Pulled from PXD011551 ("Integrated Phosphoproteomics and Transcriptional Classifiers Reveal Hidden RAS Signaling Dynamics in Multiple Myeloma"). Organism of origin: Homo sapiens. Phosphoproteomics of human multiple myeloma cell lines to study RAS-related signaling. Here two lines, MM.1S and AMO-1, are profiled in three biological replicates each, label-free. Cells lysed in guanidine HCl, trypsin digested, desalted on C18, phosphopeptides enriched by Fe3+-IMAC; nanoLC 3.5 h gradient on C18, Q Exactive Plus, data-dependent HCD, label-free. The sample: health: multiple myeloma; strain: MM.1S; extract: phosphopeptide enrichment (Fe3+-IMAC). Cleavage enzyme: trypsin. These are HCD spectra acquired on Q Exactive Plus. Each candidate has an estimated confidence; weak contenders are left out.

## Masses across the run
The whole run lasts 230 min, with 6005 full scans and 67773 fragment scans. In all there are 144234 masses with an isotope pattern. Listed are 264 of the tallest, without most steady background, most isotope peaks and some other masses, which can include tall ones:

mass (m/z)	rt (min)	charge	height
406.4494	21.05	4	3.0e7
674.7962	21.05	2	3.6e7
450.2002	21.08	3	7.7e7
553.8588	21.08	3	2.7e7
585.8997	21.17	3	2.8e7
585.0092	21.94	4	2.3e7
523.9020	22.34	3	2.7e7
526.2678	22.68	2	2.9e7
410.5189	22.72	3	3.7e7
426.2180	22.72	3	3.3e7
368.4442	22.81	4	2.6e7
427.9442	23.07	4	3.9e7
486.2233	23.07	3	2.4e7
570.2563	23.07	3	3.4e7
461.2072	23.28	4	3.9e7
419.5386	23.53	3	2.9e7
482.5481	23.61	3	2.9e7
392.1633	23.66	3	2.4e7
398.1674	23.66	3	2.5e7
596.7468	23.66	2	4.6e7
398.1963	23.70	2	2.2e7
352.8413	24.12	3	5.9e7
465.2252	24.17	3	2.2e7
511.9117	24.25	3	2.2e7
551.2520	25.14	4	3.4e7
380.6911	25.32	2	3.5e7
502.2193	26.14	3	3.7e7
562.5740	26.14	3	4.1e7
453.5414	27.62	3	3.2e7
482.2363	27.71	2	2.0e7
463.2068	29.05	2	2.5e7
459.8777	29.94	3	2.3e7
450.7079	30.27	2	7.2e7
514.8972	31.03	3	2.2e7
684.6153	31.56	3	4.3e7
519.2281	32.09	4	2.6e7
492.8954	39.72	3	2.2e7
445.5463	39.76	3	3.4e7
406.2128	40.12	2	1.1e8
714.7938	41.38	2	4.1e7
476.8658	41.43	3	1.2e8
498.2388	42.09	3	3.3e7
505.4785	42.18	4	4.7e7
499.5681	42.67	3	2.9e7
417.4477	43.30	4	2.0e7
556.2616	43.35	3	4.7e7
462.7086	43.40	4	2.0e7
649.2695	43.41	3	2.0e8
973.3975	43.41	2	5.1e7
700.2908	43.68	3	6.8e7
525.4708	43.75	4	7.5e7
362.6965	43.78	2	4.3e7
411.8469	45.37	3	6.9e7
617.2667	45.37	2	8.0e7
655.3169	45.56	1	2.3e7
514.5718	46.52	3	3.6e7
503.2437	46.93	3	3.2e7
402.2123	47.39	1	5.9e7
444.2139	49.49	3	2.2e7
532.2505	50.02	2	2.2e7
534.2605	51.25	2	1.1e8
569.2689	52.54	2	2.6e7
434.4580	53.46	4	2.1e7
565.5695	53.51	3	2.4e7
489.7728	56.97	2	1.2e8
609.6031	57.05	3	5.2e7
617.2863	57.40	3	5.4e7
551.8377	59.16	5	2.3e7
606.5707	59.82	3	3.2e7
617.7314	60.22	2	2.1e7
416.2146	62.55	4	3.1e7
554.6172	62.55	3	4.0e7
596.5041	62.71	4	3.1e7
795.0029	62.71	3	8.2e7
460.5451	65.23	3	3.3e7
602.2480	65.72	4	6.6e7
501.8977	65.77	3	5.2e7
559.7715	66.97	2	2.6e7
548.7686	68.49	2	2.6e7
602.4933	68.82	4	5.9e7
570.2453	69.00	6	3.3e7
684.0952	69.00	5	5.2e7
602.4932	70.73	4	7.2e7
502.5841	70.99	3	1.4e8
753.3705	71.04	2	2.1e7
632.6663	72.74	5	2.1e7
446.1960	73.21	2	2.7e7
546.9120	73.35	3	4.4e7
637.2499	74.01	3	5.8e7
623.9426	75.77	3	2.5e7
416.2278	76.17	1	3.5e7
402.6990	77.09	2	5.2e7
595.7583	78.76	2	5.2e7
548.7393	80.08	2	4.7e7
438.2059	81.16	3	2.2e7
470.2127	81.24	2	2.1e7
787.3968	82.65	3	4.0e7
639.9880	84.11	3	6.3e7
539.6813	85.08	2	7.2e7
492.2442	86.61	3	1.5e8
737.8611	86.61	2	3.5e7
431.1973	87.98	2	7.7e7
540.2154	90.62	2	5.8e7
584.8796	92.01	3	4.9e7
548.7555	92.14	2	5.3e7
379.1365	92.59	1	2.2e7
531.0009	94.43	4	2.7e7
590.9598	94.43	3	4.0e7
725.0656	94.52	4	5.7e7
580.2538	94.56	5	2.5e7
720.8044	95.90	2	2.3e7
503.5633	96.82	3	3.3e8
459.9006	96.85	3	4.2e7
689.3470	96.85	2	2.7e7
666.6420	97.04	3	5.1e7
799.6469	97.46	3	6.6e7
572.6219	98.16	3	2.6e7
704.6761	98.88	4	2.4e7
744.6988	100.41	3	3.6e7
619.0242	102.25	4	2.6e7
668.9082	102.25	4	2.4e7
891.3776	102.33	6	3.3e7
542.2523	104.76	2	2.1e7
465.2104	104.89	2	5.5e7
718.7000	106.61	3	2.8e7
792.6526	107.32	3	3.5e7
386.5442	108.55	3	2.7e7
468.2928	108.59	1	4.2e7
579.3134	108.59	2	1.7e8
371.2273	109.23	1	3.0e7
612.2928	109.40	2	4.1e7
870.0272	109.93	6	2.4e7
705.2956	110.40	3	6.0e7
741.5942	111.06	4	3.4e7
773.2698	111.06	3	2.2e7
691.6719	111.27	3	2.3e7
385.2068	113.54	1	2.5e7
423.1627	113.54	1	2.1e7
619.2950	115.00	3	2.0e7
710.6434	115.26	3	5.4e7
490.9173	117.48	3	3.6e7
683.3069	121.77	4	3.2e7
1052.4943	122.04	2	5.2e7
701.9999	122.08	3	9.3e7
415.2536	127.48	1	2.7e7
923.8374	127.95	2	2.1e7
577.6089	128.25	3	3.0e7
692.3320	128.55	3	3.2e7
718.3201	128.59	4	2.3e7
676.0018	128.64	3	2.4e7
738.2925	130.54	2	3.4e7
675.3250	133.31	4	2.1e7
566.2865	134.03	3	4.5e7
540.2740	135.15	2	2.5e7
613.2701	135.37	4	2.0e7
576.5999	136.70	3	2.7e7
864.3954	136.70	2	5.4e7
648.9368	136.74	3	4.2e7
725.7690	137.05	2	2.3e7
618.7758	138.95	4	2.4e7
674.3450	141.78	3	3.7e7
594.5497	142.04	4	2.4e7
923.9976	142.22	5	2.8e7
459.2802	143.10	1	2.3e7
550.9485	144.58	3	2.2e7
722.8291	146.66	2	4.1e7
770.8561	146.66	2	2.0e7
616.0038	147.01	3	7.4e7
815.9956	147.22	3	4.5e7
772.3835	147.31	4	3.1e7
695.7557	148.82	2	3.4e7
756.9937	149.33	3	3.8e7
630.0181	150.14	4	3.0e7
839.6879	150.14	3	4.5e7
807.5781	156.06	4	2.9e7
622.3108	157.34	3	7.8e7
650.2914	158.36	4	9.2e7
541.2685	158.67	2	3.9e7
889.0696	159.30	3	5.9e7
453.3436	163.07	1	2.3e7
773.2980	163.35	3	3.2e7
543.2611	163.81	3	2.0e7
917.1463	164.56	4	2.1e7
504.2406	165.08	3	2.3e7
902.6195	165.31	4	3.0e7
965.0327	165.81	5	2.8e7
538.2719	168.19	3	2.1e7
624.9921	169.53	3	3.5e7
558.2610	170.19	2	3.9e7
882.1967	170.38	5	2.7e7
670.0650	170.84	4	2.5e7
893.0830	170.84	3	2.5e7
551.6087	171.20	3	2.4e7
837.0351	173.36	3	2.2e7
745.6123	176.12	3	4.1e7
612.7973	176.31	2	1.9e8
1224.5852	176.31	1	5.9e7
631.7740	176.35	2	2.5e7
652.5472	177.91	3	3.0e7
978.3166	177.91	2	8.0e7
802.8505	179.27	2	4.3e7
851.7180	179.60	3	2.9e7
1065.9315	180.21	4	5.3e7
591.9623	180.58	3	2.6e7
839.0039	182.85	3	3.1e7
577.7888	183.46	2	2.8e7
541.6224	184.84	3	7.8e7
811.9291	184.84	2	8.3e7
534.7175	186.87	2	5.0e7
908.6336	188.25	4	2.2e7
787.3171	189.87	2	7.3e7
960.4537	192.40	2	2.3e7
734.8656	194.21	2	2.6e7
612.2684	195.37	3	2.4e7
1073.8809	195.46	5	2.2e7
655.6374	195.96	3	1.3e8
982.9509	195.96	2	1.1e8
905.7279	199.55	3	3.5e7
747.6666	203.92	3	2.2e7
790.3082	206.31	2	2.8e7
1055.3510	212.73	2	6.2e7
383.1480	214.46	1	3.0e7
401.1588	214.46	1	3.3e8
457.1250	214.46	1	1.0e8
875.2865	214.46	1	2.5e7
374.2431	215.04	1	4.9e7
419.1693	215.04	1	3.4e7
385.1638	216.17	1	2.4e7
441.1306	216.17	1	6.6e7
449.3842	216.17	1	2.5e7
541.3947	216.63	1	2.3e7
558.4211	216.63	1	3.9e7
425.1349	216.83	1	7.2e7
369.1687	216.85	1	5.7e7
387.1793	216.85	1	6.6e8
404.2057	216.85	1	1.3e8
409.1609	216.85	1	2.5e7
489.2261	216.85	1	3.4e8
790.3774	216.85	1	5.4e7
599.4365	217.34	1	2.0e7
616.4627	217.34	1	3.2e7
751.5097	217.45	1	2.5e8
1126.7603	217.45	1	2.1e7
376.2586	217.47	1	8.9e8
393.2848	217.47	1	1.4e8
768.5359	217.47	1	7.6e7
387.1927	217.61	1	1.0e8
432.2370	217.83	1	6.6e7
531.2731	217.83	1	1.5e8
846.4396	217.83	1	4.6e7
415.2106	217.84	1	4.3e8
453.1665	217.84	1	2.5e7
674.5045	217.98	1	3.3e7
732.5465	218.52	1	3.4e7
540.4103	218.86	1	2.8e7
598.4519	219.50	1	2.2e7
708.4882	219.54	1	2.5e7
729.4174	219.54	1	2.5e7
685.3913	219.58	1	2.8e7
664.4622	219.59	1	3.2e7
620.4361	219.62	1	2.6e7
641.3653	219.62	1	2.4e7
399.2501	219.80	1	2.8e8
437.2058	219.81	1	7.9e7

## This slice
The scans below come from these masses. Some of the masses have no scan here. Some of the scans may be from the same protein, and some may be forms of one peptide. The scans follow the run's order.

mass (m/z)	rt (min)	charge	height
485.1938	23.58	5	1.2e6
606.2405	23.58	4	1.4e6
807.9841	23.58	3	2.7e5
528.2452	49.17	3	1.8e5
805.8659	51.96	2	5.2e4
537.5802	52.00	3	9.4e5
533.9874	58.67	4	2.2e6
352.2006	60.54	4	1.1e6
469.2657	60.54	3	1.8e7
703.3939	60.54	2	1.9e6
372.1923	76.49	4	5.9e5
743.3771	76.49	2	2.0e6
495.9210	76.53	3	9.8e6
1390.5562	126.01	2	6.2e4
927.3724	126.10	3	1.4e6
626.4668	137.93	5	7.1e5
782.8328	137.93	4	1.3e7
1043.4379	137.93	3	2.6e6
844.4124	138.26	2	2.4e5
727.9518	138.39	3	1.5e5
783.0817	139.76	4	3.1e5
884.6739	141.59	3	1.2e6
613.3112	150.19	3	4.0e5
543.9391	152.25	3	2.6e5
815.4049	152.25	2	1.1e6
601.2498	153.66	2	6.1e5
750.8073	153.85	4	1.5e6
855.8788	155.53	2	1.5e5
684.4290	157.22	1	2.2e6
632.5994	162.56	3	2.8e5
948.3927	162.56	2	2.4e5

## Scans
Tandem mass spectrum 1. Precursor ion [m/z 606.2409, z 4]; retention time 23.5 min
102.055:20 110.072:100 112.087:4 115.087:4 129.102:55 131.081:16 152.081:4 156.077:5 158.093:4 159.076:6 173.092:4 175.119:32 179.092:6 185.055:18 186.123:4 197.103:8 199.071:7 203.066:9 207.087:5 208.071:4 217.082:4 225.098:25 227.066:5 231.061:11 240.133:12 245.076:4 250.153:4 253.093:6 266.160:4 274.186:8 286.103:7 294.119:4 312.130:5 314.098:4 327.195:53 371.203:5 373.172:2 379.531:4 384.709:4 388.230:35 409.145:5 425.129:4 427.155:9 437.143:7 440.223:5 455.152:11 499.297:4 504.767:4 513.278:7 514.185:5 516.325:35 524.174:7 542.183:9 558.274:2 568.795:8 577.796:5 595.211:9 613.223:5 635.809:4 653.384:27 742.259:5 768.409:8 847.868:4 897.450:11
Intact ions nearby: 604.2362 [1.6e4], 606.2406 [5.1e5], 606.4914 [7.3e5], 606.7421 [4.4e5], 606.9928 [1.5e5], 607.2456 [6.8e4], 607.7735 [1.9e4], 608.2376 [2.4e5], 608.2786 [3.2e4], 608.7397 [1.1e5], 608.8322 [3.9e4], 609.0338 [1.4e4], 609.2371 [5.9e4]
Peak identities: y1 at 175.12 | y2 at 274.19 | y3 at 388.23 | y4 at 516.33 | y5 at 653.38 | y5²⁺ at 327.20 | y6 at 768.41 | y6²⁺ at 384.71 | y7 at 897.45 | y8²⁺ at 513.28 | y9²⁺ at 577.80 | b2 at 231.06 | b4 at 455.15 | b5 at 542.18 | b6 at 613.22 | b7 at 742.26 | y1-NH3 at 158.09 | y3-NH3 at 371.20 | y4-NH3 at 499.30 | y4-NH3²⁺ at 250.15 | y7-H2O²⁺ at 440.22 | y8-NH3²⁺ at 504.77 | y9-H2O²⁺ at 568.80 | b4-H2O at 437.14 | b5-H2O at 524.17 | b6-H2O at 595.21 | a2 at 203.07 | a4 at 427.16 | a5 at 514.19 | int. SA-CO at 131.08 | int. SA at 159.08 | int. SH-CO at 197.10 | int. SH-H2O at 207.09 | int. ED-CO at 217.08 | int. SH at 225.10 | int. ED-H2O at 227.07 | int. ED at 245.08 | int. DH at 253.09 | int. HK at 266.16 | int. SHS-H2O at 294.12 | int. SHS at 312.13 | int. DEK at 373.17 | imm E at 102.06 | imm H at 110.07 | imm R-NH3 at 112.09
Peptide call: DDSHSAEDS(+79.97)EDEKEDHKNVR
Probability correct: 98%

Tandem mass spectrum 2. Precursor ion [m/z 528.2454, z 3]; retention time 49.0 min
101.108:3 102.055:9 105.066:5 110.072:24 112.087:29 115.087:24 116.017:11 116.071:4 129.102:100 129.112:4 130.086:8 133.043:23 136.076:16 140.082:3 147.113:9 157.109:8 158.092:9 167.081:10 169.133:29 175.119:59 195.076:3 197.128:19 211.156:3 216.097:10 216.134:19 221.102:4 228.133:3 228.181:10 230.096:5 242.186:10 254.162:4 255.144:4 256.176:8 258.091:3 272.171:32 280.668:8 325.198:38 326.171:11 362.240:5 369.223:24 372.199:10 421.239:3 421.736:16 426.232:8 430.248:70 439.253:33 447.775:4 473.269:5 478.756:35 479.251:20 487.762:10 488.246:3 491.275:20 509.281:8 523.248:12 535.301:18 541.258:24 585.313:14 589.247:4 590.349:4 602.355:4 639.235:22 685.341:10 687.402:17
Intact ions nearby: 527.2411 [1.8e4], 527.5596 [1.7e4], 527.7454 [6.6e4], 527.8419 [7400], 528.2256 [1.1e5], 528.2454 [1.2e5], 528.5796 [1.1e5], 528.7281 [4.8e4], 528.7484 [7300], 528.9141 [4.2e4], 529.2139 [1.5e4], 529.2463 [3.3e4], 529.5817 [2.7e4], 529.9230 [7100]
Peak identities: y1 at 147.11 | y3 at 362.24 | y5 at 590.35 | y6 at 687.40 | b2 at 242.19 | b5 at 639.24 | y1-H2O at 129.10 | y1-NH3 at 130.09 | y4-H2O at 473.27 | b4-H3PO4 at 426.23 | b5-H3PO4 at 541.26 | a1 at 101.11 | imm E at 102.06 | imm C(cam) at 133.04
Peptide call: KLS(+79.97)DDPC(+57.02)PVESKK
Probability correct: 90%

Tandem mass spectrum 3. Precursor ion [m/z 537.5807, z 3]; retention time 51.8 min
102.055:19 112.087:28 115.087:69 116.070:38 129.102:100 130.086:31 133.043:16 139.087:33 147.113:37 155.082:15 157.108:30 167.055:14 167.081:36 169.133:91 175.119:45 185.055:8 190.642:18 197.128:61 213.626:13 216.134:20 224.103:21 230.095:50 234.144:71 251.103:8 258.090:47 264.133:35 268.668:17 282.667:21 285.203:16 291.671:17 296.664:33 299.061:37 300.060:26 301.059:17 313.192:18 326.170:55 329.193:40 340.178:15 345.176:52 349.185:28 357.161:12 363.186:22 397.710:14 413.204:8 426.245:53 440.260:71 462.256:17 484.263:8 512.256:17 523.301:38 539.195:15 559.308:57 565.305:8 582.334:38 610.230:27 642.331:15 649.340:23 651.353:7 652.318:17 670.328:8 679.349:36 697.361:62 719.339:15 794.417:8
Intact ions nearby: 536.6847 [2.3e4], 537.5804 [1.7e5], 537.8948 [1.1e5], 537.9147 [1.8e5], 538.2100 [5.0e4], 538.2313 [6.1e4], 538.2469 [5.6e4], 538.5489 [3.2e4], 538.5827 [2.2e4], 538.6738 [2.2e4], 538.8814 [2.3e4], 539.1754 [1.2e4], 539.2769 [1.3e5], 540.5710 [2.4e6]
Peak identities: y1 at 147.11 | y2 at 234.14 | y3 at 363.19 | y4 at 462.26 | y5 at 559.31 | y6 at 719.34 | b2 at 285.20 | y1-H2O at 129.10 | y1-NH3 at 130.09 | y2-H2O at 216.13 | y3-H2O at 345.18 | b3-H2O²⁺ at 190.64 | b5-H3PO4 at 582.33 | b5-H3PO4²⁺ at 291.67 | b6-H3PO4 at 697.36 | b6-H3PO4²⁺ at 349.19 | b7-H3PO4 at 794.42 | b7-H3PO4²⁺ at 397.71 | int. PVE at 326.17 | int. C(+57.02)PV at 357.16 | int. PVES at 413.20 | imm E at 102.06 | imm R-NH3 at 112.09 | imm C(cam) at 133.04
Peptide call: RKLS(+79.97)DDPC(+57.02)PVESK
Probability correct: 99%

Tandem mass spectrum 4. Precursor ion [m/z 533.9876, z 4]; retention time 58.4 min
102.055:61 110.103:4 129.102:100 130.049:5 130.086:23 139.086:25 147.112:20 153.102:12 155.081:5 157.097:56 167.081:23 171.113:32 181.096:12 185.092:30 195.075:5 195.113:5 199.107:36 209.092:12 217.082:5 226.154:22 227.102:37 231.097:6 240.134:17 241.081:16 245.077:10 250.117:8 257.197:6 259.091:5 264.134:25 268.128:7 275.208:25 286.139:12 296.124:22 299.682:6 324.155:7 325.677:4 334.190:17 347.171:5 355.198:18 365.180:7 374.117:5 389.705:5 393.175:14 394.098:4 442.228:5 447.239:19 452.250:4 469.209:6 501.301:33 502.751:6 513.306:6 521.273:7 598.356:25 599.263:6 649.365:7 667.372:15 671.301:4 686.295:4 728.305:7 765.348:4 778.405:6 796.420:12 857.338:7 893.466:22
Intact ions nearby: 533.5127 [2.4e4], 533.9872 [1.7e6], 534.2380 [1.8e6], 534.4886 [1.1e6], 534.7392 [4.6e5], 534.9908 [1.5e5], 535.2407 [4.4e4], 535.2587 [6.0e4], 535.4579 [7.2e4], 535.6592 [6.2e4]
Peak identities: y1 at 147.11 | y2 at 275.21 | y4 at 501.30 | y5 at 598.36 | y5²⁺ at 299.68 | y6 at 765.35 | b2 at 199.11 | b3 at 286.14 | y1-H2O at 129.10 | y1-NH3 at 130.09 | y2-H2O at 257.20 | y6-H3PO4 at 667.37 | y6-H3PO4²⁺ at 334.19 | y7-H3PO4 at 796.42 | y8-H3PO4 at 893.47 | y8-H3PO4²⁺ at 447.24 | b2-H2O at 181.10 | b3-H2O at 268.13 | b4-H2O at 365.18 | a2 at 171.11 | int. PPE at 324.16 | int. PKE at 355.20 | int. EED at 374.12 | int. PES(+79.97) at 394.10 | int. SPKE at 442.23 | int. PPEK at 452.25 | int. PKEED at 599.26 | int. PKEEDE at 728.31 | imm E at 102.06
Peptide call: TPSPKEEDEEPES(+79.97)PPEKK
Probability correct: 99%

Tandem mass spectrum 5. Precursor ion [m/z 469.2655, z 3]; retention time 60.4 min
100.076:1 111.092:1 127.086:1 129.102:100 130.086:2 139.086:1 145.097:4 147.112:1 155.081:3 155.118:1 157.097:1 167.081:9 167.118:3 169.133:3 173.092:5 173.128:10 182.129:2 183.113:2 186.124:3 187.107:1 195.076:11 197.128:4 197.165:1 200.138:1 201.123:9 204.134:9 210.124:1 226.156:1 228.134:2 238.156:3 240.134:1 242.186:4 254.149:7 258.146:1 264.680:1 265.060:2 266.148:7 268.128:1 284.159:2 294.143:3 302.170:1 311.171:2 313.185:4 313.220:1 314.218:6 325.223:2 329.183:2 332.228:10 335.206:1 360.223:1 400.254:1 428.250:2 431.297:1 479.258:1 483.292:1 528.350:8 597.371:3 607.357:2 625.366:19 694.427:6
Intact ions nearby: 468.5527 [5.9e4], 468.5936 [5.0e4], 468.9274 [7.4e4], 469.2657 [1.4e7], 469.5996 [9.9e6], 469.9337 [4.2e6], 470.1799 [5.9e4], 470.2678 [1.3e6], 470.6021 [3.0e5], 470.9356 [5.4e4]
Peak identities: y1 at 147.11 | y2 at 204.13 | y3 at 332.23 | y4 at 431.30 | y5 at 528.35 | y5²⁺ at 264.68 | b2 at 242.19 | b3 at 313.22 | y1-H2O at 129.10 | y1-NH3 at 130.09 | y2-H2O at 186.12 | y2-NH3 at 187.11 | y3-H2O at 314.22
Peptide call: LKATVTPS(+79.97)PVKGK
Probability correct: 90%
Other candidates: LKATVT(+79.97)PSPVKGK (5%)

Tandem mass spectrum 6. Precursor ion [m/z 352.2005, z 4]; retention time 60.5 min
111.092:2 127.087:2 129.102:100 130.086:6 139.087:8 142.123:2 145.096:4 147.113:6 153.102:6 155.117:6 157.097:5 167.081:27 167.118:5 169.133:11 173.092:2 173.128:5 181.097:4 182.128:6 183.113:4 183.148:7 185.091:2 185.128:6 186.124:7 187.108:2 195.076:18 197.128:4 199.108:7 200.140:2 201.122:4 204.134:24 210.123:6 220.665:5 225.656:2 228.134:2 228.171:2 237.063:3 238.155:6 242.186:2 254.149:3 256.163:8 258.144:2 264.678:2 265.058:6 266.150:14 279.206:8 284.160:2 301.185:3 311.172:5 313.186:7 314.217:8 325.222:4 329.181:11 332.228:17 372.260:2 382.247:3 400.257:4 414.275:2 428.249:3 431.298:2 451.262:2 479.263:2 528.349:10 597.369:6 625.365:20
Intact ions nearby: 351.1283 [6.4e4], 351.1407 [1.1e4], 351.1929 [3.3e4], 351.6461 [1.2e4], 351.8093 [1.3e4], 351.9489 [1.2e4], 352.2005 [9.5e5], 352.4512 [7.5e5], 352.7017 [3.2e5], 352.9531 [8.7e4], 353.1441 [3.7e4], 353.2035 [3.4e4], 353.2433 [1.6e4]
The same neutral mass as scan 5, in a different charge state and at about the same time. A modification may sit on another residue here, which would move the fragments between the two sites. Recurring here: scan 5's b2, y1, y2, y3, y4, y5 and y5²⁺.
Peak identities: y1 at 147.11 | y2 at 204.13 | y3 at 332.23 | y4 at 431.30 | y5 at 528.35 | y5²⁺ at 264.68 | b2 at 242.19 | b4 at 414.28 | y1-H2O at 129.10 | y1-NH3 at 130.09 | y2-H2O at 186.12 | y2-NH3 at 187.11 | y3-H2O at 314.22 | y5-NH3²⁺ at 256.16 | y6-H2O at 597.37
Peptide call: LKATVT(+79.97)PSPVKGK
Probability correct: 65%
Other candidates: LKATVTPS(+79.97)PVKGK (35%)

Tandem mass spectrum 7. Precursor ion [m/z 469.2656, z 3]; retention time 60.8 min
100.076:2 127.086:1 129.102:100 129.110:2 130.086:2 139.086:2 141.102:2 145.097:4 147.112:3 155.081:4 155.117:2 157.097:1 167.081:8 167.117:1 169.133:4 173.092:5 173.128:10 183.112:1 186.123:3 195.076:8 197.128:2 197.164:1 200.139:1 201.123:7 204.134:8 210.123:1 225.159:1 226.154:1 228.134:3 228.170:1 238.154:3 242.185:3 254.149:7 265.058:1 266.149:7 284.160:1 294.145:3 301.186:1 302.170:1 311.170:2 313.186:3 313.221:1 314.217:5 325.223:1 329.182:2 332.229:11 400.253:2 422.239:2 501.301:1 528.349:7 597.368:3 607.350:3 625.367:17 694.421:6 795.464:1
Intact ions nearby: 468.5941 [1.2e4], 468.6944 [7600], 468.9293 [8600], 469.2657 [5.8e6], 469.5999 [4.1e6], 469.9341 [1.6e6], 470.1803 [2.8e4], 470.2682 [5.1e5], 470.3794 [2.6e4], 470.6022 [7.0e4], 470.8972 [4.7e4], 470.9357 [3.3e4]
The same precursor as scan 5 and at about the same time. The peaks in common include scan 5's b2, b3, y1, y2, y3 and y5.
Peak identities: y1 at 147.11 | y2 at 204.13 | y3 at 332.23 | y5 at 528.35 | b2 at 242.19 | b3 at 313.22 | y1-H2O at 129.10 | y1-NH3 at 130.09 | y2-H2O at 186.12 | y3-H2O at 314.22 | y8-H3PO4 at 795.46 | b2-NH3 at 225.16
Peptide call: LKATVTPS(+79.97)PVKGK
Probability correct: 95%

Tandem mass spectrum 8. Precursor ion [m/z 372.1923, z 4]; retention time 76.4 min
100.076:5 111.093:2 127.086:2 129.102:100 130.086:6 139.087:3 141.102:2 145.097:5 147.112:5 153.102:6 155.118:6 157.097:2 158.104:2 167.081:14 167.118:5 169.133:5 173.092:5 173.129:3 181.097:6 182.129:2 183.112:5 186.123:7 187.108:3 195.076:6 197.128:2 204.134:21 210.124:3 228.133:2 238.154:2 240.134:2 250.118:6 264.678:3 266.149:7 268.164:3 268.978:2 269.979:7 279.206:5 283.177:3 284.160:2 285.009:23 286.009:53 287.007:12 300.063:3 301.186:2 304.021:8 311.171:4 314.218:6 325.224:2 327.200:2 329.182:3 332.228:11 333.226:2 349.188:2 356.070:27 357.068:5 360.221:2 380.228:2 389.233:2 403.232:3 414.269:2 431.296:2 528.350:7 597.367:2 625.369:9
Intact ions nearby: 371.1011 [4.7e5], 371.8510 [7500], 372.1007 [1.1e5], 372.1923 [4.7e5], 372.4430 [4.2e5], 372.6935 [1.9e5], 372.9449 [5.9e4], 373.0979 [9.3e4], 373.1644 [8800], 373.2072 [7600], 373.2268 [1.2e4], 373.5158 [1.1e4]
Compared with scan 7, the neutral mass is about 79.97 Da heavier. Recurring here: that scan's y1, y2, y3 and y5.
Peak identities: y1 at 147.11 | y2 at 204.13 | y3 at 332.23 | y4 at 431.30 | y5 at 528.35 | y5²⁺ at 264.68 | b4 at 414.27 | y1-H2O at 129.10 | y1-NH3 at 130.09 | y2-H2O at 186.12 | y2-NH3 at 187.11 | y3-H2O at 314.22 | y3-NH3²⁺ at 158.10 | y6-H3PO4 at 597.37
Peptide call: LKATVT(+79.97)PS(+79.97)PVKGK
Probability correct: 85%

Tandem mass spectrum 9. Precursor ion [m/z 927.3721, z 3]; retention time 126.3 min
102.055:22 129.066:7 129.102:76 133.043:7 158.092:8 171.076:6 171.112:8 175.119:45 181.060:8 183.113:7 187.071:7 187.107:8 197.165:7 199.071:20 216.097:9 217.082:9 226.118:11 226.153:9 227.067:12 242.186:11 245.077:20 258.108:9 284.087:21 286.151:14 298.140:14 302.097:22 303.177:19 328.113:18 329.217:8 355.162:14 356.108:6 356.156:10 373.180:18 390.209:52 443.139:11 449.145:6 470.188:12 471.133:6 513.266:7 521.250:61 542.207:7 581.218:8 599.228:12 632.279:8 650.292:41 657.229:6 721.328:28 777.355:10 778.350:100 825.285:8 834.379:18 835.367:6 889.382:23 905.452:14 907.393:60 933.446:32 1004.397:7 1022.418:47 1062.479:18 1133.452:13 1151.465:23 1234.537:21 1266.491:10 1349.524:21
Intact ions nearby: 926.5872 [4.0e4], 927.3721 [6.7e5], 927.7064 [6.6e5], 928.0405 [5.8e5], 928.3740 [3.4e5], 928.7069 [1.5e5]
Peak identities: y1 at 175.12 | y2 at 303.18 | y3 at 390.21 | y4 at 521.25 | y5 at 650.29 | y6 at 721.33 | y7 at 778.35 | y8 at 907.39 | y9 at 1022.42 | y10 at 1151.47 | y11 at 1266.49 | b2 at 242.19 | b3 at 329.22 | b7 at 777.36 | b8 at 834.38 | b9 at 933.45 | b10 at 1062.48 | b12 at 1234.54 | y1-NH3 at 158.09 | y2-NH3 at 286.15 | y3-NH3 at 373.18 | y5-H2O at 632.28 | y8-H2O at 889.38 | y10-H2O at 1133.45 | y12-H3PO4 at 1349.52 | b5-NH3 at 513.27 | a9 at 905.45 | int. GA at 129.07 | int. EG at 187.07 | int. SQ at 216.10 | int. DE-CO at 217.08 | int. DE-H2O at 227.07 | int. DE at 245.08 | int. EGA at 258.11 | int. EGD-H2O at 284.09 | int. EGD at 302.10 | int. SSNC(+57.02) at 449.15 | imm E at 102.06 | imm C(cam) at 133.04
Peptide call: KLSSNC(+57.02)SGVEGDVT(+79.97)DEDEGAEMSQR
Probability correct: 99%

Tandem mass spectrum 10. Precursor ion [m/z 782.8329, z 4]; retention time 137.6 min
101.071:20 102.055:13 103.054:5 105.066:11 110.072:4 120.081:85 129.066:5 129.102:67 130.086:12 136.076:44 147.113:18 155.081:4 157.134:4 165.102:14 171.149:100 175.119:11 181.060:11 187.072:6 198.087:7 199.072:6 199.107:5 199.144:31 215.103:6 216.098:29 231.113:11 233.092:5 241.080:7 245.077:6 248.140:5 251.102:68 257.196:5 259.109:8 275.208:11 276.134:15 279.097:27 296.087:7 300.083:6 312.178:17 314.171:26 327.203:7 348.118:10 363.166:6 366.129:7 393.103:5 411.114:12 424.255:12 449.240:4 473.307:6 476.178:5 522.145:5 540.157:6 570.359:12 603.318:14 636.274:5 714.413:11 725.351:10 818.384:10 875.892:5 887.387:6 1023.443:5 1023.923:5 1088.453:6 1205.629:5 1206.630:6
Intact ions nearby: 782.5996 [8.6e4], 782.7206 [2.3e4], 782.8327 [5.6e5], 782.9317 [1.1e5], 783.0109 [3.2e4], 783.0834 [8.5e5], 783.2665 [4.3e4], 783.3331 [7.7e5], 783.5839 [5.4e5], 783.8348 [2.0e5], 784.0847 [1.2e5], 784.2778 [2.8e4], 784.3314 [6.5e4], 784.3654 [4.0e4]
Peak identities: y1 at 147.11 | y2 at 275.21 | y4 at 473.31 | y5 at 570.36 | y7 at 714.41 | y11 at 1205.63 | y11²⁺ at 603.32 | y13²⁺ at 725.35 | y15²⁺ at 818.38 | y16²⁺ at 875.89 | b2 at 199.14 | b3 at 314.17 | y1-H2O at 129.10 | y1-NH3 at 130.09 | y2-H2O at 257.20 | a2 at 171.15 | int. GP at 155.08 | int. DA at 187.07 | int. PT at 199.11 | int. VD at 215.10 | int. DE at 245.08 | int. QF-CO at 248.14 | int. DY-CO at 251.10 | int. QF at 276.13 | int. DY at 279.10 | int. PTK at 327.20 | int. PPTK at 424.26 | imm Q at 101.07 | imm E at 102.06 | imm F at 120.08 | imm Y at 136.08 | y11 isotope at 1206.63
Peptide call: VVDYS(+79.97)QFQESDDADEDYGRDSGPPTKK
Probability correct: 40%
Other candidates: VVDYSQFQES(+79.97)DDADEDYGRDSGPPTKK (30%); VVDY(+79.97)SQFQESDDADEDYGRDSGPPTKK (15%)

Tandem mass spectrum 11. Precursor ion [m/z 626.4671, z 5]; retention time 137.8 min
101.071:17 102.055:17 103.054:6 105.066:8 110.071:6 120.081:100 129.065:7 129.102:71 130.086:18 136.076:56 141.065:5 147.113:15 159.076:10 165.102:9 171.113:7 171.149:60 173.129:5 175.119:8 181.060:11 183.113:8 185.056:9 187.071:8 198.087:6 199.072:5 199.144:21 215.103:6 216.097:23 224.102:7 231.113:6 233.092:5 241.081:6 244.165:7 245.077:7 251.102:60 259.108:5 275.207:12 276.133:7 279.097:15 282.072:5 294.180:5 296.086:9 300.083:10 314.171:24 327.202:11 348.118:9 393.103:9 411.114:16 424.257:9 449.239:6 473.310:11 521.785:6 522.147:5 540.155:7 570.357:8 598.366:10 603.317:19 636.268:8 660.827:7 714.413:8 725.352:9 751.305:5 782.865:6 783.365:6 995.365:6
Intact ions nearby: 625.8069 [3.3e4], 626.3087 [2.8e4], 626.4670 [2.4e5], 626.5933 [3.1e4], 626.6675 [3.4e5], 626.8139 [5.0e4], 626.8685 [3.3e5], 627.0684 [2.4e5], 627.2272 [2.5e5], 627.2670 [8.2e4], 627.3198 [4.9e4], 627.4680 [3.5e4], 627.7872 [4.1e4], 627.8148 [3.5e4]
Peak identities: y1 at 147.11 | y2 at 275.21 | y4 at 473.31 | y5 at 570.36 | y7 at 714.41 | y10²⁺ at 521.79 | y11²⁺ at 603.32 | y12²⁺ at 660.83 | y13²⁺ at 725.35 | y14²⁺ at 782.87 | b2 at 199.14 | b3 at 314.17 | y1-H2O at 129.10 | y1-NH3 at 130.09 | a2 at 171.15 | int. DA-CO at 159.08 | int. DA at 187.07 | int. SQ-H2O at 198.09 | int. VD at 215.10 | int. SQ at 216.10 | int. YS-H2O at 233.09 | int. DE at 245.08 | int. YS at 251.10 | int. QF at 276.13 | int. DY at 279.10 | int. PTK at 327.20 | int. PPTK at 424.26 | imm Q at 101.07 | imm E at 102.06 | imm F at 120.08 | imm Y at 136.08 | y14²⁺ isotope at 783.37
Peptide call: VVDYSQFQES(+79.97)DDADEDYGRDSGPPTKK
Probability correct: 40%
Other candidates: VVDYS(+79.97)QFQESDDADEDYGRDSGPPTKK (35%); VVDY(+79.97)SQFQESDDADEDYGRDSGPPTKK (10%)

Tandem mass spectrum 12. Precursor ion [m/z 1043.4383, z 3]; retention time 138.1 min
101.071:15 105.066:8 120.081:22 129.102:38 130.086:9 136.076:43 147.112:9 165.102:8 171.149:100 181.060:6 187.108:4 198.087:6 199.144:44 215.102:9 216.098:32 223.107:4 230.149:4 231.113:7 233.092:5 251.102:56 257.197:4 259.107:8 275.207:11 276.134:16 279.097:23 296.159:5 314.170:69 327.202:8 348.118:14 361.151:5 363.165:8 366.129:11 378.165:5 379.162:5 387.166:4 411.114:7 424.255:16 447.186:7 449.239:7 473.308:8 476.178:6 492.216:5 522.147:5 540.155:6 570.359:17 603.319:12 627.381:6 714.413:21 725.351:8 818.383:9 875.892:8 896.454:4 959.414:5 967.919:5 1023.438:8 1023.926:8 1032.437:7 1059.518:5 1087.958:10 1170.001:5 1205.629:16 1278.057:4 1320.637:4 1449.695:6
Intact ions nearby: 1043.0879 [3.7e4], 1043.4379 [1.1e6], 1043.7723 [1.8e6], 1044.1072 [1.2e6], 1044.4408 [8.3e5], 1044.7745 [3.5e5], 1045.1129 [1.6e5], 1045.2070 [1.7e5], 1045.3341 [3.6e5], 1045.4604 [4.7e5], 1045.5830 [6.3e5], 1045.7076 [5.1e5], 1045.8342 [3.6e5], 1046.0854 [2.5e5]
Peak identities: y1 at 147.11 | y2 at 275.21 | y4 at 473.31 | y5 at 570.36 | y6 at 627.38 | y7 at 714.41 | y11 at 1205.63 | y11²⁺ at 603.32 | y13 at 1449.70 | y13²⁺ at 725.35 | y15²⁺ at 818.38 | y16²⁺ at 875.89 | b2 at 199.14 | b3 at 314.17 | y1-H2O at 129.10 | y1-NH3 at 130.09 | y2-H2O at 257.20 | y18-H3PO4²⁺ at 967.92 | y19-H3PO4²⁺ at 1032.44 | y21-H3PO4²⁺ at 1170.00 | b3-H2O at 296.16 | a2 at 171.15 | int. VD-CO at 187.11 | int. SQ-H2O at 198.09 | int. VD at 215.10 | int. SQ at 216.10 | int. YS-CO at 223.11 | int. TK at 230.15 | int. YS-H2O at 233.09 | int. YS at 251.10 | int. QF at 276.13 | int. DY at 279.10 | int. PTK at 327.20 | int. DYS-H2O at 348.12 | int. YSQ-H2O at 361.15 | int. SQF at 363.17 | int. DYS at 366.13 | int. VDY at 378.17 | int. YSQ at 379.16 | int. PPTK at 424.26 | int. DYGR at 492.22 | imm Q at 101.07 | imm F at 120.08 | imm Y at 136.08
Peptide call: VVDYSQFQES(+79.97)DDADEDYGRDSGPPTKK
Probability correct: 99%

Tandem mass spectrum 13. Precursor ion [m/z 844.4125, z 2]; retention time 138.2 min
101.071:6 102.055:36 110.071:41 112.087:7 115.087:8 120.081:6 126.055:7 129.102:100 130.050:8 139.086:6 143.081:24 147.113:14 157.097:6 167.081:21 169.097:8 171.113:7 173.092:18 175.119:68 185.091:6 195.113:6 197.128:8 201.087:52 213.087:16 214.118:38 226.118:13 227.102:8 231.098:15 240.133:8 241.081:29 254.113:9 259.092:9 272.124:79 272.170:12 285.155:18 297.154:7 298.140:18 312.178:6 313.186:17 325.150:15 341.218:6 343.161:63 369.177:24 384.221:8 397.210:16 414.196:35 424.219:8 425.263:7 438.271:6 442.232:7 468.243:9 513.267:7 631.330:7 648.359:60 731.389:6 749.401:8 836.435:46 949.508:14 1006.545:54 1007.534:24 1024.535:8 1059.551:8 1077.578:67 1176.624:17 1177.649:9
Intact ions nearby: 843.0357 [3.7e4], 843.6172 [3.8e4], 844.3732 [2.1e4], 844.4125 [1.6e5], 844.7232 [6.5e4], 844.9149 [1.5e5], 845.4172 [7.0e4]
Peak identities: y1 at 175.12 | y2 at 312.18 | y3 at 425.26 | b2 at 201.09 | b3 at 272.12 | b4 at 343.16 | b5 at 414.20 | b6 at 513.27 | y6-H3PO4 at 648.36 | y7-H3PO4 at 749.40 | y8-H3PO4 at 836.44 | y10-H3PO4 at 1006.55 | y11-H3PO4 at 1077.58 | b3-H2O at 254.11 | b4-H2O at 325.15 | a2 at 173.09 | int. AA-CO at 115.09 | int. AA at 143.08 | int. AV at 171.11 | int. AAA at 214.12 | int. AAAV at 313.19 | int. VAGL at 341.22 | imm E at 102.06 | imm H at 110.07 | imm R-NH3 at 112.09
Peptide call: AEAAAVAGLSTPGS(+79.97)LHR
Probability correct: 60%
Other candidates: AEAAAVAGLST(+79.97)PGSLHR (35%)

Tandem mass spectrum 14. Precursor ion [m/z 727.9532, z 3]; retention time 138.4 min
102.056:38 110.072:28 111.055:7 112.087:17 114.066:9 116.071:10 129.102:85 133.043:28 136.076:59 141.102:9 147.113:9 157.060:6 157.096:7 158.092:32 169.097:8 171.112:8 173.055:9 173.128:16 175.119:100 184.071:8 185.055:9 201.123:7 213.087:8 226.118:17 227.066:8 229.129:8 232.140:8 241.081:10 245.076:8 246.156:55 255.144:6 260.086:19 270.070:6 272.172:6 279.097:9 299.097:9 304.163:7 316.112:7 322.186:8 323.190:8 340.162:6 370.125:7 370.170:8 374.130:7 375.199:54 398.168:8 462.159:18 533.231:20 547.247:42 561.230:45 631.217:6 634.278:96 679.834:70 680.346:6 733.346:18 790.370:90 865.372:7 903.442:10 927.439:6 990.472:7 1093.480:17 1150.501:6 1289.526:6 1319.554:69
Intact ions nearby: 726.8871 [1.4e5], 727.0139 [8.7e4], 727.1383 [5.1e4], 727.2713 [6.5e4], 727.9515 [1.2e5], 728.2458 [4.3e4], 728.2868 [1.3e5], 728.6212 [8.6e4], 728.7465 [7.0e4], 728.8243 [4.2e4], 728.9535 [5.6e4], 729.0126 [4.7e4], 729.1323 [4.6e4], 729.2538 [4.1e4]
Peak identities: y1 at 175.12 | y2 at 246.16 | y3 at 375.20 | y5 at 547.25 | y6 at 634.28 | y7 at 733.35 | y8 at 790.37 | y9 at 903.44 | y11 at 1150.50 | b2 at 279.10 | y1-NH3 at 158.09 | y2-NH3 at 229.13 | b5-H3PO4 at 462.16 | b6-H3PO4 at 561.23 | int. GV-CO at 129.10 | int. GV at 157.10 | int. LG at 171.11 | int. GD at 173.06 | int. SL-CO at 173.13 | int. SL at 201.12 | int. DE-H2O at 227.07 | int. DE at 245.08 | int. SGD at 260.09 | int. DEA at 316.11 | int. SNGD at 374.13 | imm E at 102.06 | imm R-NH3 at 112.09 | imm C(cam) at 133.04 | imm Y at 136.08
Peptide call: YDS(+79.97)GGVSNGDC(+57.02)SLGVSGDEAR
Probability correct: 90%

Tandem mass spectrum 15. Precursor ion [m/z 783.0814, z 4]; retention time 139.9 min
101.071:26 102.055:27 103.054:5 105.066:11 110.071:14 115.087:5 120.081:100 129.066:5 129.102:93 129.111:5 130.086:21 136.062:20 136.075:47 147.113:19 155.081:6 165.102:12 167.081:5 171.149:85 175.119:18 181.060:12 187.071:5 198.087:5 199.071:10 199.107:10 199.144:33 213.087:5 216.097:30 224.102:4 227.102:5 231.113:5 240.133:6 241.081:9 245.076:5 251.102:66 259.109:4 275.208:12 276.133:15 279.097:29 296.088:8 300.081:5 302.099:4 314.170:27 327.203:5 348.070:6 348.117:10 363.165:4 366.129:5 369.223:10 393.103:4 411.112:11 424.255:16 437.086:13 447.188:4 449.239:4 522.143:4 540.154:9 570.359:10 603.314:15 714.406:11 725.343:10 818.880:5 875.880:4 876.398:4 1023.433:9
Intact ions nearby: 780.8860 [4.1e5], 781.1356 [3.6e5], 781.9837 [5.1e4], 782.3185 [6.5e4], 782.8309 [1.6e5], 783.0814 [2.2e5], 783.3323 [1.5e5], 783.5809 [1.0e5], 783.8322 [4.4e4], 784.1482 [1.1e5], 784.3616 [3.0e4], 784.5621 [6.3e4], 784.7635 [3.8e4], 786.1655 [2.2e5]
Peak identities: y1 at 147.11 | y2 at 275.21 | y5 at 570.36 | y7 at 714.41 | y11²⁺ at 603.31 | y13²⁺ at 725.34 | b2 at 199.14 | b3 at 314.17 | y1-H2O at 129.10 | y1-NH3 at 130.09 | a2 at 171.15 | int. DDA at 302.10 | int. PTK at 327.20 | int. DYS-H2O at 348.12 | int. SQF at 363.17 | int. DYS at 366.13 | int. PPTK at 424.26 | imm Q at 101.07 | imm E at 102.06 | imm F at 120.08 | imm Y at 136.08
Peptide call: VVDYSQFQES(+79.97)DDADEDYGRDSGPPTKK at M+1
Probability correct: 35%
Other candidates: VVDYS(+79.97)QFQESDDADEDYGRDSGPPTKK at M+1 (35%); VVDY(+79.97)SQFQESDDADEDYGRDSGPPTKK at M+1 (15%)

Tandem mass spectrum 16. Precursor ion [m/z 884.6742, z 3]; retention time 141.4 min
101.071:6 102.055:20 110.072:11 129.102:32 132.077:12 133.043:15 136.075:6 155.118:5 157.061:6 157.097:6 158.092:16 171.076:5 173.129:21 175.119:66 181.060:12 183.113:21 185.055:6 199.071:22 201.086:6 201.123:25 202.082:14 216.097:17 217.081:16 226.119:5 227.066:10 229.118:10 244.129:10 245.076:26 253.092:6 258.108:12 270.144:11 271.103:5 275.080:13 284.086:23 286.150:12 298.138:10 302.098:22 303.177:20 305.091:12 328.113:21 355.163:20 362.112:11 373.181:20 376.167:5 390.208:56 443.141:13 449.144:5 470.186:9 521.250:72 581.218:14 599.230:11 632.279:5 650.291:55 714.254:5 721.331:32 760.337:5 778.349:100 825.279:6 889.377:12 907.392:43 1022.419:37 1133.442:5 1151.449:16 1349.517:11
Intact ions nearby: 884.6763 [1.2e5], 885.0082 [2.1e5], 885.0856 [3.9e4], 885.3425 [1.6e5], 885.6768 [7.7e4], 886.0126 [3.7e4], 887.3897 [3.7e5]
Compared with scan 9, this peptide measures about 128.09 Da lighter. Recurring here: that scan's y2, y3, y4, y5, y6, y7, y8 and y9. Moved by the same mass: scan 9's b3 to 201.12 (b2 here).
Peak identities: y1 at 175.12 | y2 at 303.18 | y3 at 390.21 | y4 at 521.25 | y5 at 650.29 | y6 at 721.33 | y7 at 778.35 | y8 at 907.39 | y9 at 1022.42 | b2 at 201.12 | y1-NH3 at 158.09 | y2-NH3 at 286.15 | y3-NH3 at 373.18 | y5-H2O at 632.28 | y7-H2O at 760.34 | y8-H2O at 889.38 | y10-H2O at 1133.44 | y12-H3PO4 at 1349.52 | b2-H2O at 183.11 | b3-H2O at 270.14 | a2 at 173.13 | int. GV-CO at 129.10 | int. GV at 157.10 | int. AE at 201.09 | int. SN at 202.08 | int. SQ at 216.10 | int. DE-CO at 217.08 | int. SGV-H2O at 226.12 | int. DE-H2O at 227.07 | int. VE at 229.12 | int. SGV at 244.13 | int. DE at 245.08 | int. EGA at 258.11 | int. NC(+57.02) at 275.08 | int. EGD-H2O at 284.09 | int. EGD at 302.10 | int. C(+57.02)SG at 305.09 | int. SNC(+57.02) at 362.11 | int. SSNC(+57.02) at 449.14 | imm Q at 101.07 | imm E at 102.06 | imm C(cam) at 133.04
Peptide call: LSSNC(+57.02)SGVEGDVT(+79.97)DEDEGAEMSQR
Probability correct: 60%
Other candidates: LSSNC(+57.02)S(+79.97)GVEGDVTDEDEGAEMSQR (20%); LSS(+79.97)NC(+57.02)SGVEGDVTDEDEGAEMSQR (15%)

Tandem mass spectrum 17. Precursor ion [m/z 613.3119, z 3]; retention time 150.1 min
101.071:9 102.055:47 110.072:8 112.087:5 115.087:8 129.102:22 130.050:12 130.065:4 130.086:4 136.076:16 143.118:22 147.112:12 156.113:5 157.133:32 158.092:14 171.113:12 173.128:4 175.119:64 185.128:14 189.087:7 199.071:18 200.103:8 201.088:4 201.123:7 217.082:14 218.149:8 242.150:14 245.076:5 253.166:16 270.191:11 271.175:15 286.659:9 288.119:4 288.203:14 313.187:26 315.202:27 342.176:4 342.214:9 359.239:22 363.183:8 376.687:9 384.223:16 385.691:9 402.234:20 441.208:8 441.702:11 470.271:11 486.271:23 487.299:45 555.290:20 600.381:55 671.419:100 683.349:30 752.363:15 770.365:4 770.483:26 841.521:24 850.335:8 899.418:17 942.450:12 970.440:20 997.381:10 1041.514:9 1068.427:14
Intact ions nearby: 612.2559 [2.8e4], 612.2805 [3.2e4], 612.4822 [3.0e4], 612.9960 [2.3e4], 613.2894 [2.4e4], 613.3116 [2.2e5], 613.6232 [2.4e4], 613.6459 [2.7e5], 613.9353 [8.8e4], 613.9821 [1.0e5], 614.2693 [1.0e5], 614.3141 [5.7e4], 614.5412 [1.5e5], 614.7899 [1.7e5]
Peak identities: y1 at 175.12 | y2 at 288.20 | y3 at 359.24 | y4 at 487.30 | y5 at 600.38 | y6 at 671.42 | y7 at 770.48 | y8 at 841.52 | b2 at 270.19 | b4 at 486.27 | b8 at 997.38 | b9 at 1068.43 | y1-NH3 at 158.09 | y2-NH3 at 271.18 | y3-NH3 at 342.21 | y4-NH3 at 470.27 | b2-NH3 at 253.17 | b5-H3PO4 at 555.29 | b6-H3PO4 at 683.35 | b6-H3PO4²⁺ at 342.18 | b7-H3PO4 at 770.37 | b7-H2O at 850.34 | b7-H3PO4²⁺ at 385.69 | b8-H3PO4 at 899.42 | b9-H3PO4 at 970.44 | int. AV-CO at 143.12 | int. AI-CO at 157.13 | int. AV at 171.11 | int. AI at 185.13 | int. TD-CO at 189.09 | int. TD-H2O at 199.07 | int. QA at 200.10 | int. EA at 201.09 | int. TD at 217.08 | int. IQ at 242.15 | int. SEA at 288.12 | int. AIQ at 313.19 | int. AIQA at 384.22 | imm Q at 101.07 | imm E at 102.06 | imm R-NH3 at 112.09
Peptide call: LRTDS(+79.97)QSEAVAIQAIR
Probability correct: 90%
Other candidates: LRT(+79.97)DSQSEAVAIQAIR (5%)

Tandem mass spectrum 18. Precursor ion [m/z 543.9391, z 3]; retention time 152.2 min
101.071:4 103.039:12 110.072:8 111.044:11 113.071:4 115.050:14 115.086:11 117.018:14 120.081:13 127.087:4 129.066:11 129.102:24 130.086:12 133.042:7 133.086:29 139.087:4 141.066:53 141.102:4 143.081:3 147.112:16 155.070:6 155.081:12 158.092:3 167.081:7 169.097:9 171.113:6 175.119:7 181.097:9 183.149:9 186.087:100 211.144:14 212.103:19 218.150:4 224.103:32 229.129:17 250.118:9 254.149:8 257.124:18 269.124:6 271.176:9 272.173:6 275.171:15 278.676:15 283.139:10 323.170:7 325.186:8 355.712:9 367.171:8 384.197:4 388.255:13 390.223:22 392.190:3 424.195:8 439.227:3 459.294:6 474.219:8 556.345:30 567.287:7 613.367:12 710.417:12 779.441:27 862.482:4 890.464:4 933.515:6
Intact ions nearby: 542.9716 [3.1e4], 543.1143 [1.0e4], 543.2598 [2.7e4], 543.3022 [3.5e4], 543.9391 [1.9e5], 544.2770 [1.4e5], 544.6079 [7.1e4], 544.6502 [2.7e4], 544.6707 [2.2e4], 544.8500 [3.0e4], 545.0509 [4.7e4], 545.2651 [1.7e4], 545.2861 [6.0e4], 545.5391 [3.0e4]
Peak identities: y1 at 147.11 | y2 at 218.15 | y3 at 275.17 | y4 at 388.26 | y5 at 459.29 | y6 at 556.35 | y6²⁺ at 278.68 | y7 at 613.37 | y8 at 710.42 | y8²⁺ at 355.71 | b2 at 115.05 | b3 at 186.09 | b4 at 257.12 | y1-H2O at 129.10 | y1-NH3 at 130.09 | y9-H3PO4 at 779.44 | y9-H3PO4²⁺ at 390.22 | b7-H2O at 424.20 | a3 at 158.09 | a4 at 229.13 | int. GA-CO at 101.07 | int. AA-CO at 115.09 | int. PG-CO at 127.09 | int. GA at 129.07 | int. PA-CO at 141.10 | int. AA at 143.08 | int. PG at 155.08 | int. PA at 169.10 | int. LG at 171.11 | int. LP-CO at 183.15 | int. LP at 211.14 | int. PGPA at 323.17
Peptide call: GGAAGGALPTS(+79.97)PGPALGAK
Probability correct: 98%

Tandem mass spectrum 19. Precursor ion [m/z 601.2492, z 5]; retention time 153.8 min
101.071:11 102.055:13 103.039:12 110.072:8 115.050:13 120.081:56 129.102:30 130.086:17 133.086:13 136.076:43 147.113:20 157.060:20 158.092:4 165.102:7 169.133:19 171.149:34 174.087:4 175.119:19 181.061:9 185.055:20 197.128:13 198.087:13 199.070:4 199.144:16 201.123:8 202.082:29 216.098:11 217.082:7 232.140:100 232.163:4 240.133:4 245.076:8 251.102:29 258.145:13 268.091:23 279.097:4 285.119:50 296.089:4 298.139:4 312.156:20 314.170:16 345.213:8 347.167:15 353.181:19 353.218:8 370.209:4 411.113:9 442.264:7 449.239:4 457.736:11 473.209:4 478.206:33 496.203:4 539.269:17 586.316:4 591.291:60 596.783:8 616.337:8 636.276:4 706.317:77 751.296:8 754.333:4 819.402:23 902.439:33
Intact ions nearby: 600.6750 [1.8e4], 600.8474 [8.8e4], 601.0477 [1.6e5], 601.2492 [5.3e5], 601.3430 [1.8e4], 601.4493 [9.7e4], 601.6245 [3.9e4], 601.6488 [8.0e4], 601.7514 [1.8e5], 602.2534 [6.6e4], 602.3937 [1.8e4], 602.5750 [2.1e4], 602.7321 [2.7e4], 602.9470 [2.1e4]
Peak identities: y1 at 147.11 | y3 at 345.21 | y4 at 442.26 | y6 at 586.32 | y9²⁺ at 457.74 | y10²⁺ at 539.27 | y11²⁺ at 596.78 | y14²⁺ at 754.33 | b2 at 199.14 | b3 at 314.17 | y1-H2O at 129.10 | y1-NH3 at 130.09 | a2 at 171.15 | int. GPPT at 353.18 | imm Q at 101.07 | imm E at 102.06 | imm F at 120.08 | imm Y at 136.08
Peptide call: VVDYSQFQES(+79.97)DDADEDYGRDSGPPTK at M+2
Probability correct: 35%
Other candidates: VVDYS(+79.97)QFQESDDADEDYGRDSGPPTK at M+2 (30%); VVDY(+79.97)SQFQESDDADEDYGRDSGPPTK at M+2 (20%)

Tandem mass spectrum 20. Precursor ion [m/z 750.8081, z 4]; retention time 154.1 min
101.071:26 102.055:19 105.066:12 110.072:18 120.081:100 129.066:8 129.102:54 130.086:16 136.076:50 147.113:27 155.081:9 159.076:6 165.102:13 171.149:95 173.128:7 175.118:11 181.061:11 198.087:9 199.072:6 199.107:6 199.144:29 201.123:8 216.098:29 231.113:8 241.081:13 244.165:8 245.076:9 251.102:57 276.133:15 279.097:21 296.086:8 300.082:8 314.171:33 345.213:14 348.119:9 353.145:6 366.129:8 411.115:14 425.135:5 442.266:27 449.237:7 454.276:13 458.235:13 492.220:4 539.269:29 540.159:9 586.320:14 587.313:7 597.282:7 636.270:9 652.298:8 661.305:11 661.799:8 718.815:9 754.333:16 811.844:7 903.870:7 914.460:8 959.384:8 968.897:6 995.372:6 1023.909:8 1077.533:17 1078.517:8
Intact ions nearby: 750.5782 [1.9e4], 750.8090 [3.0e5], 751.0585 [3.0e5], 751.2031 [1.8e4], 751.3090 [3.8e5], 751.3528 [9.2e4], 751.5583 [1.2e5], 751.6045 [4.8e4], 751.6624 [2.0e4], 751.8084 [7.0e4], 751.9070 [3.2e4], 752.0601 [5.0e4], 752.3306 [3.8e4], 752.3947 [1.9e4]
Compared with scan 12, this peptide measures about 128.09 Da lighter. The peaks in common include that scan's b2, b3 and y1. Moved by the same mass, divided by the ion's charge: scan 12's y4 to 345.21 (y3 here), y5 to 442.27 (y4 here), y7 to 586.32 (y6 here), y11 to 1077.53 (y10 here), y11²⁺ to 539.27 (y10²⁺ here).
Peak identities: y1 at 147.11 | y3 at 345.21 | y4 at 442.27 | y6 at 586.32 | y10 at 1077.53 | y10²⁺ at 539.27 | y12²⁺ at 661.31 | y13²⁺ at 718.82 | y14²⁺ at 754.33 | y15²⁺ at 811.84 | b2 at 199.14 | b3 at 314.17 | y1-H2O at 129.10 | y1-NH3 at 130.09 | y12-H2O²⁺ at 652.30 | y17-H3PO4²⁺ at 903.87 | a2 at 171.15 | int. GP at 155.08 | int. SQ-H2O at 198.09 | int. PT at 199.11 | int. SQ at 216.10 | int. DE at 245.08 | int. YS at 251.10 | int. QF at 276.13 | int. DY at 279.10 | int. DYS-H2O at 348.12 | int. DYS at 366.13 | int. DYGR at 492.22 | imm Q at 101.07 | imm E at 102.06 | imm F at 120.08 | imm Y at 136.08
Peptide call: VVDYSQFQES(+79.97)DDADEDYGRDSGPPTK
Probability correct: 80%
Other candidates: VVDYS(+79.97)QFQESDDADEDYGRDSGPPTK (15%)

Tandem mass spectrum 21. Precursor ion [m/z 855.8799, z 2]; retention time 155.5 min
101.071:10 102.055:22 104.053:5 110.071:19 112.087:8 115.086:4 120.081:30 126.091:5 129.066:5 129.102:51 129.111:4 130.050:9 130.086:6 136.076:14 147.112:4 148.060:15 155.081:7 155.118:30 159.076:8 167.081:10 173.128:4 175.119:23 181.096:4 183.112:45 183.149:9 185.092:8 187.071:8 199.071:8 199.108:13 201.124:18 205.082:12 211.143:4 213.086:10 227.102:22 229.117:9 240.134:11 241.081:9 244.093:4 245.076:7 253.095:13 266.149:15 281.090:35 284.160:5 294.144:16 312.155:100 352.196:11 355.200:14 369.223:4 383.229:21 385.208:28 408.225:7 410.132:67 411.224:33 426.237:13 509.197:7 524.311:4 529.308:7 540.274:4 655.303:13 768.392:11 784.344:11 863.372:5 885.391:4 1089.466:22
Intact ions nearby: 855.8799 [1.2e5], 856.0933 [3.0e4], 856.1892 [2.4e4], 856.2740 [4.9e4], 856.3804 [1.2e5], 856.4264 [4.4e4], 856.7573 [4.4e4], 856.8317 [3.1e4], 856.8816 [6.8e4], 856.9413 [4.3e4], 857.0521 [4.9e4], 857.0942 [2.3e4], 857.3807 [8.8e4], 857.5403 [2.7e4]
Peak identities: y1 at 148.06 | y2 at 205.08 | y8 at 863.37 | y10 at 1089.47 | b2 at 281.09 | b3 at 410.13 | b4 at 509.20 | y1-H2O at 130.05 | y2-H2O at 187.07 | b2-H3PO4 at 183.11 | b3-H3PO4 at 312.16 | b4-H3PO4 at 411.22 | b5-H3PO4 at 524.31 | a2 at 253.10 | int. PEK at 355.20 | int. PEKA at 426.24 | int. PEKAN at 540.27 | int. PEKAND at 655.30 | imm E at 102.06
Peptide call: S(+79.97)LEVIPEKANDETGE
Probability correct: 99%

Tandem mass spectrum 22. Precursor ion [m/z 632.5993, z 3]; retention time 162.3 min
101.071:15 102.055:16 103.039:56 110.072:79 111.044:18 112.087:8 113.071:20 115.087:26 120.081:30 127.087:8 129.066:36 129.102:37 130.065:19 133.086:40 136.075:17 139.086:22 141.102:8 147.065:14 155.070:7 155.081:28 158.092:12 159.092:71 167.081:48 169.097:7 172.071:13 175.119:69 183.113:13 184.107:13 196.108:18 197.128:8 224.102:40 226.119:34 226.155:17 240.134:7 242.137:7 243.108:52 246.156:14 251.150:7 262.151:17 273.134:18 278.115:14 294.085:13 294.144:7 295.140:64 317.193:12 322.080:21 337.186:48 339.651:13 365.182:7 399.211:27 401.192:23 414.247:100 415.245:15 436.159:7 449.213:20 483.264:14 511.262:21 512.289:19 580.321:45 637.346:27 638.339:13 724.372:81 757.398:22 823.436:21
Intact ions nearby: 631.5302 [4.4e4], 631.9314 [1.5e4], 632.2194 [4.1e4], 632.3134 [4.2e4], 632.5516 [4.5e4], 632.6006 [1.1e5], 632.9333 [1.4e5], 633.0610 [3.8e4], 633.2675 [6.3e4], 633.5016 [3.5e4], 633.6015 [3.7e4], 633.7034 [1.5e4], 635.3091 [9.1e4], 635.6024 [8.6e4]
Peak identities: y1 at 175.12 | y2 at 246.16 | y3 at 317.19 | y4 at 414.25 | y6²⁺ at 339.65 | b2 at 129.07 | b3 at 243.11 | y1-NH3 at 158.09 | y5-H3PO4 at 483.26 | y5-H3PO4²⁺ at 242.14 | y6-H3PO4 at 580.32 | y7-H3PO4 at 637.35 | y8-H3PO4 at 724.37 | y9-H3PO4 at 823.44 | a2 at 101.07 | int. PAA at 240.13 | int. PGS(+79.97) at 322.08 | imm R-NH3 at 112.09 | imm W at 159.09
Peptide call: AGNWPGS(+79.97)PQVSGPS(+79.97)PAAR
Probability correct: 98%

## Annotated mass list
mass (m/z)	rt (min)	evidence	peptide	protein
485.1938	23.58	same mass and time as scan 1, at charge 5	DDSHSAEDS(+79.97)EDEKEDHKNVR	NUCKS1
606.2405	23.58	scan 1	DDSHSAEDS(+79.97)EDEKEDHKNVR	NUCKS1
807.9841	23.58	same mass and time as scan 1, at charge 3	DDSHSAEDS(+79.97)EDEKEDHKNVR	NUCKS1
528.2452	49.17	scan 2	KLS(+79.97)DDPC(+57.02)PVESKK	MED14
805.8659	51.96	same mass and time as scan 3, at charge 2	RKLS(+79.97)DDPC(+57.02)PVESK	MED14
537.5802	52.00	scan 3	RKLS(+79.97)DDPC(+57.02)PVESK	MED14
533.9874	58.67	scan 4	TPSPKEEDEEPES(+79.97)PPEKK	NUCKS1
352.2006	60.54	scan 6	LKATVT(+79.97)PSPVKGK (site uncertain)	NUCKS1
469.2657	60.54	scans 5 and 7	LKATVTPS(+79.97)PVKGK	NUCKS1
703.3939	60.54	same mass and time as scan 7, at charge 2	LKATVTPS(+79.97)PVKGK	NUCKS1
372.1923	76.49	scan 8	LKATVT(+79.97)PS(+79.97)PVKGK	NUCKS1
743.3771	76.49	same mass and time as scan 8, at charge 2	LKATVT(+79.97)PS(+79.97)PVKGK	NUCKS1
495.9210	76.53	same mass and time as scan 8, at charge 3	LKATVT(+79.97)PS(+79.97)PVKGK	NUCKS1
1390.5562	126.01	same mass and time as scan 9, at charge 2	KLSSNC(+57.02)SGVEGDVT(+79.97)DEDEGAEMSQR	PLCL2
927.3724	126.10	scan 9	KLSSNC(+57.02)SGVEGDVT(+79.97)DEDEGAEMSQR	PLCL2
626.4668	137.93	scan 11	VVDYSQFQES(+79.97)DDADEDYGRDSGPPTKK (site uncertain)	NUCKS1
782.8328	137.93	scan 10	VVDYS(+79.97)QFQESDDADEDYGRDSGPPTKK (site uncertain)	NUCKS1
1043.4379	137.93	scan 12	VVDYSQFQES(+79.97)DDADEDYGRDSGPPTKK	NUCKS1
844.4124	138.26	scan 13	AEAAAVAGLSTPGS(+79.97)LHR (site uncertain)	AGAP2
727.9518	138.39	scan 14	YDS(+79.97)GGVSNGDC(+57.02)SLGVSGDEAR	PLCL2
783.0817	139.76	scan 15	VVDYSQFQES(+79.97)DDADEDYGRDSGPPTKK at M+1 (site uncertain)	NUCKS1
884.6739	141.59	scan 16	LSSNC(+57.02)SGVEGDVT(+79.97)DEDEGAEMSQR (site uncertain)	PLCL2
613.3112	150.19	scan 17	LRTDS(+79.97)QSEAVAIQAIR (site uncertain)	AGAP2
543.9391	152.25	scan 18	GGAAGGALPTS(+79.97)PGPALGAK	PLCL2
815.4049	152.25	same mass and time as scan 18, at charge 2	GGAAGGALPTS(+79.97)PGPALGAK	PLCL2
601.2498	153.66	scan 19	VVDYSQFQES(+79.97)DDADEDYGRDSGPPTK at M+2 (site uncertain)	NUCKS1
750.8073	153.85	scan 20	VVDYSQFQES(+79.97)DDADEDYGRDSGPPTK (site uncertain)	NUCKS1
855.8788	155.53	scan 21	S(+79.97)LEVIPEKANDETGE	PLCL2
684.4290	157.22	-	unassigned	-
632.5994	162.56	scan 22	AGNWPGS(+79.97)PQVSGPS(+79.97)PAAR	MED14
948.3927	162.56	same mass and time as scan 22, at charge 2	AGNWPGS(+79.97)PQVSGPS(+79.97)PAAR	MED14

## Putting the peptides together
- Scans 1, 4, 5, 6, 7, 8, 10, 11, 12, 15, 19 and 20: 5 peptides of Nuclear ubiquitous casein and cyclin-dependent kinase substrate 1 (NUCKS1, Q9H1E3). These scans cover residues 10-36, 71-90, 174-186 and 202-219 of its 243 residues.
- Scans 2, 3 and 22: 3 peptides of Mediator of RNA polymerase II transcription subunit 14 (MED14, O60244). These scans cover residues 614-627 and 1106-1123 of its 1454 residues.
- Scans 9, 14, 16, 18 and 21: 5 peptides of Inactive phospholipase C-like protein 2 (PLCL2, Q9UPR0). These scans cover residues 7-25, 49-69, 571-595 and 1113-1127 of its 1127 residues.
- Scans 13 and 17: 2 peptides of Arf-GAP with GTPase, ANK repeat and PH domain-containing protein 2 (AGAP2, Q99490). These scans cover residues 625-641 and 923-938 of its 1192 residues.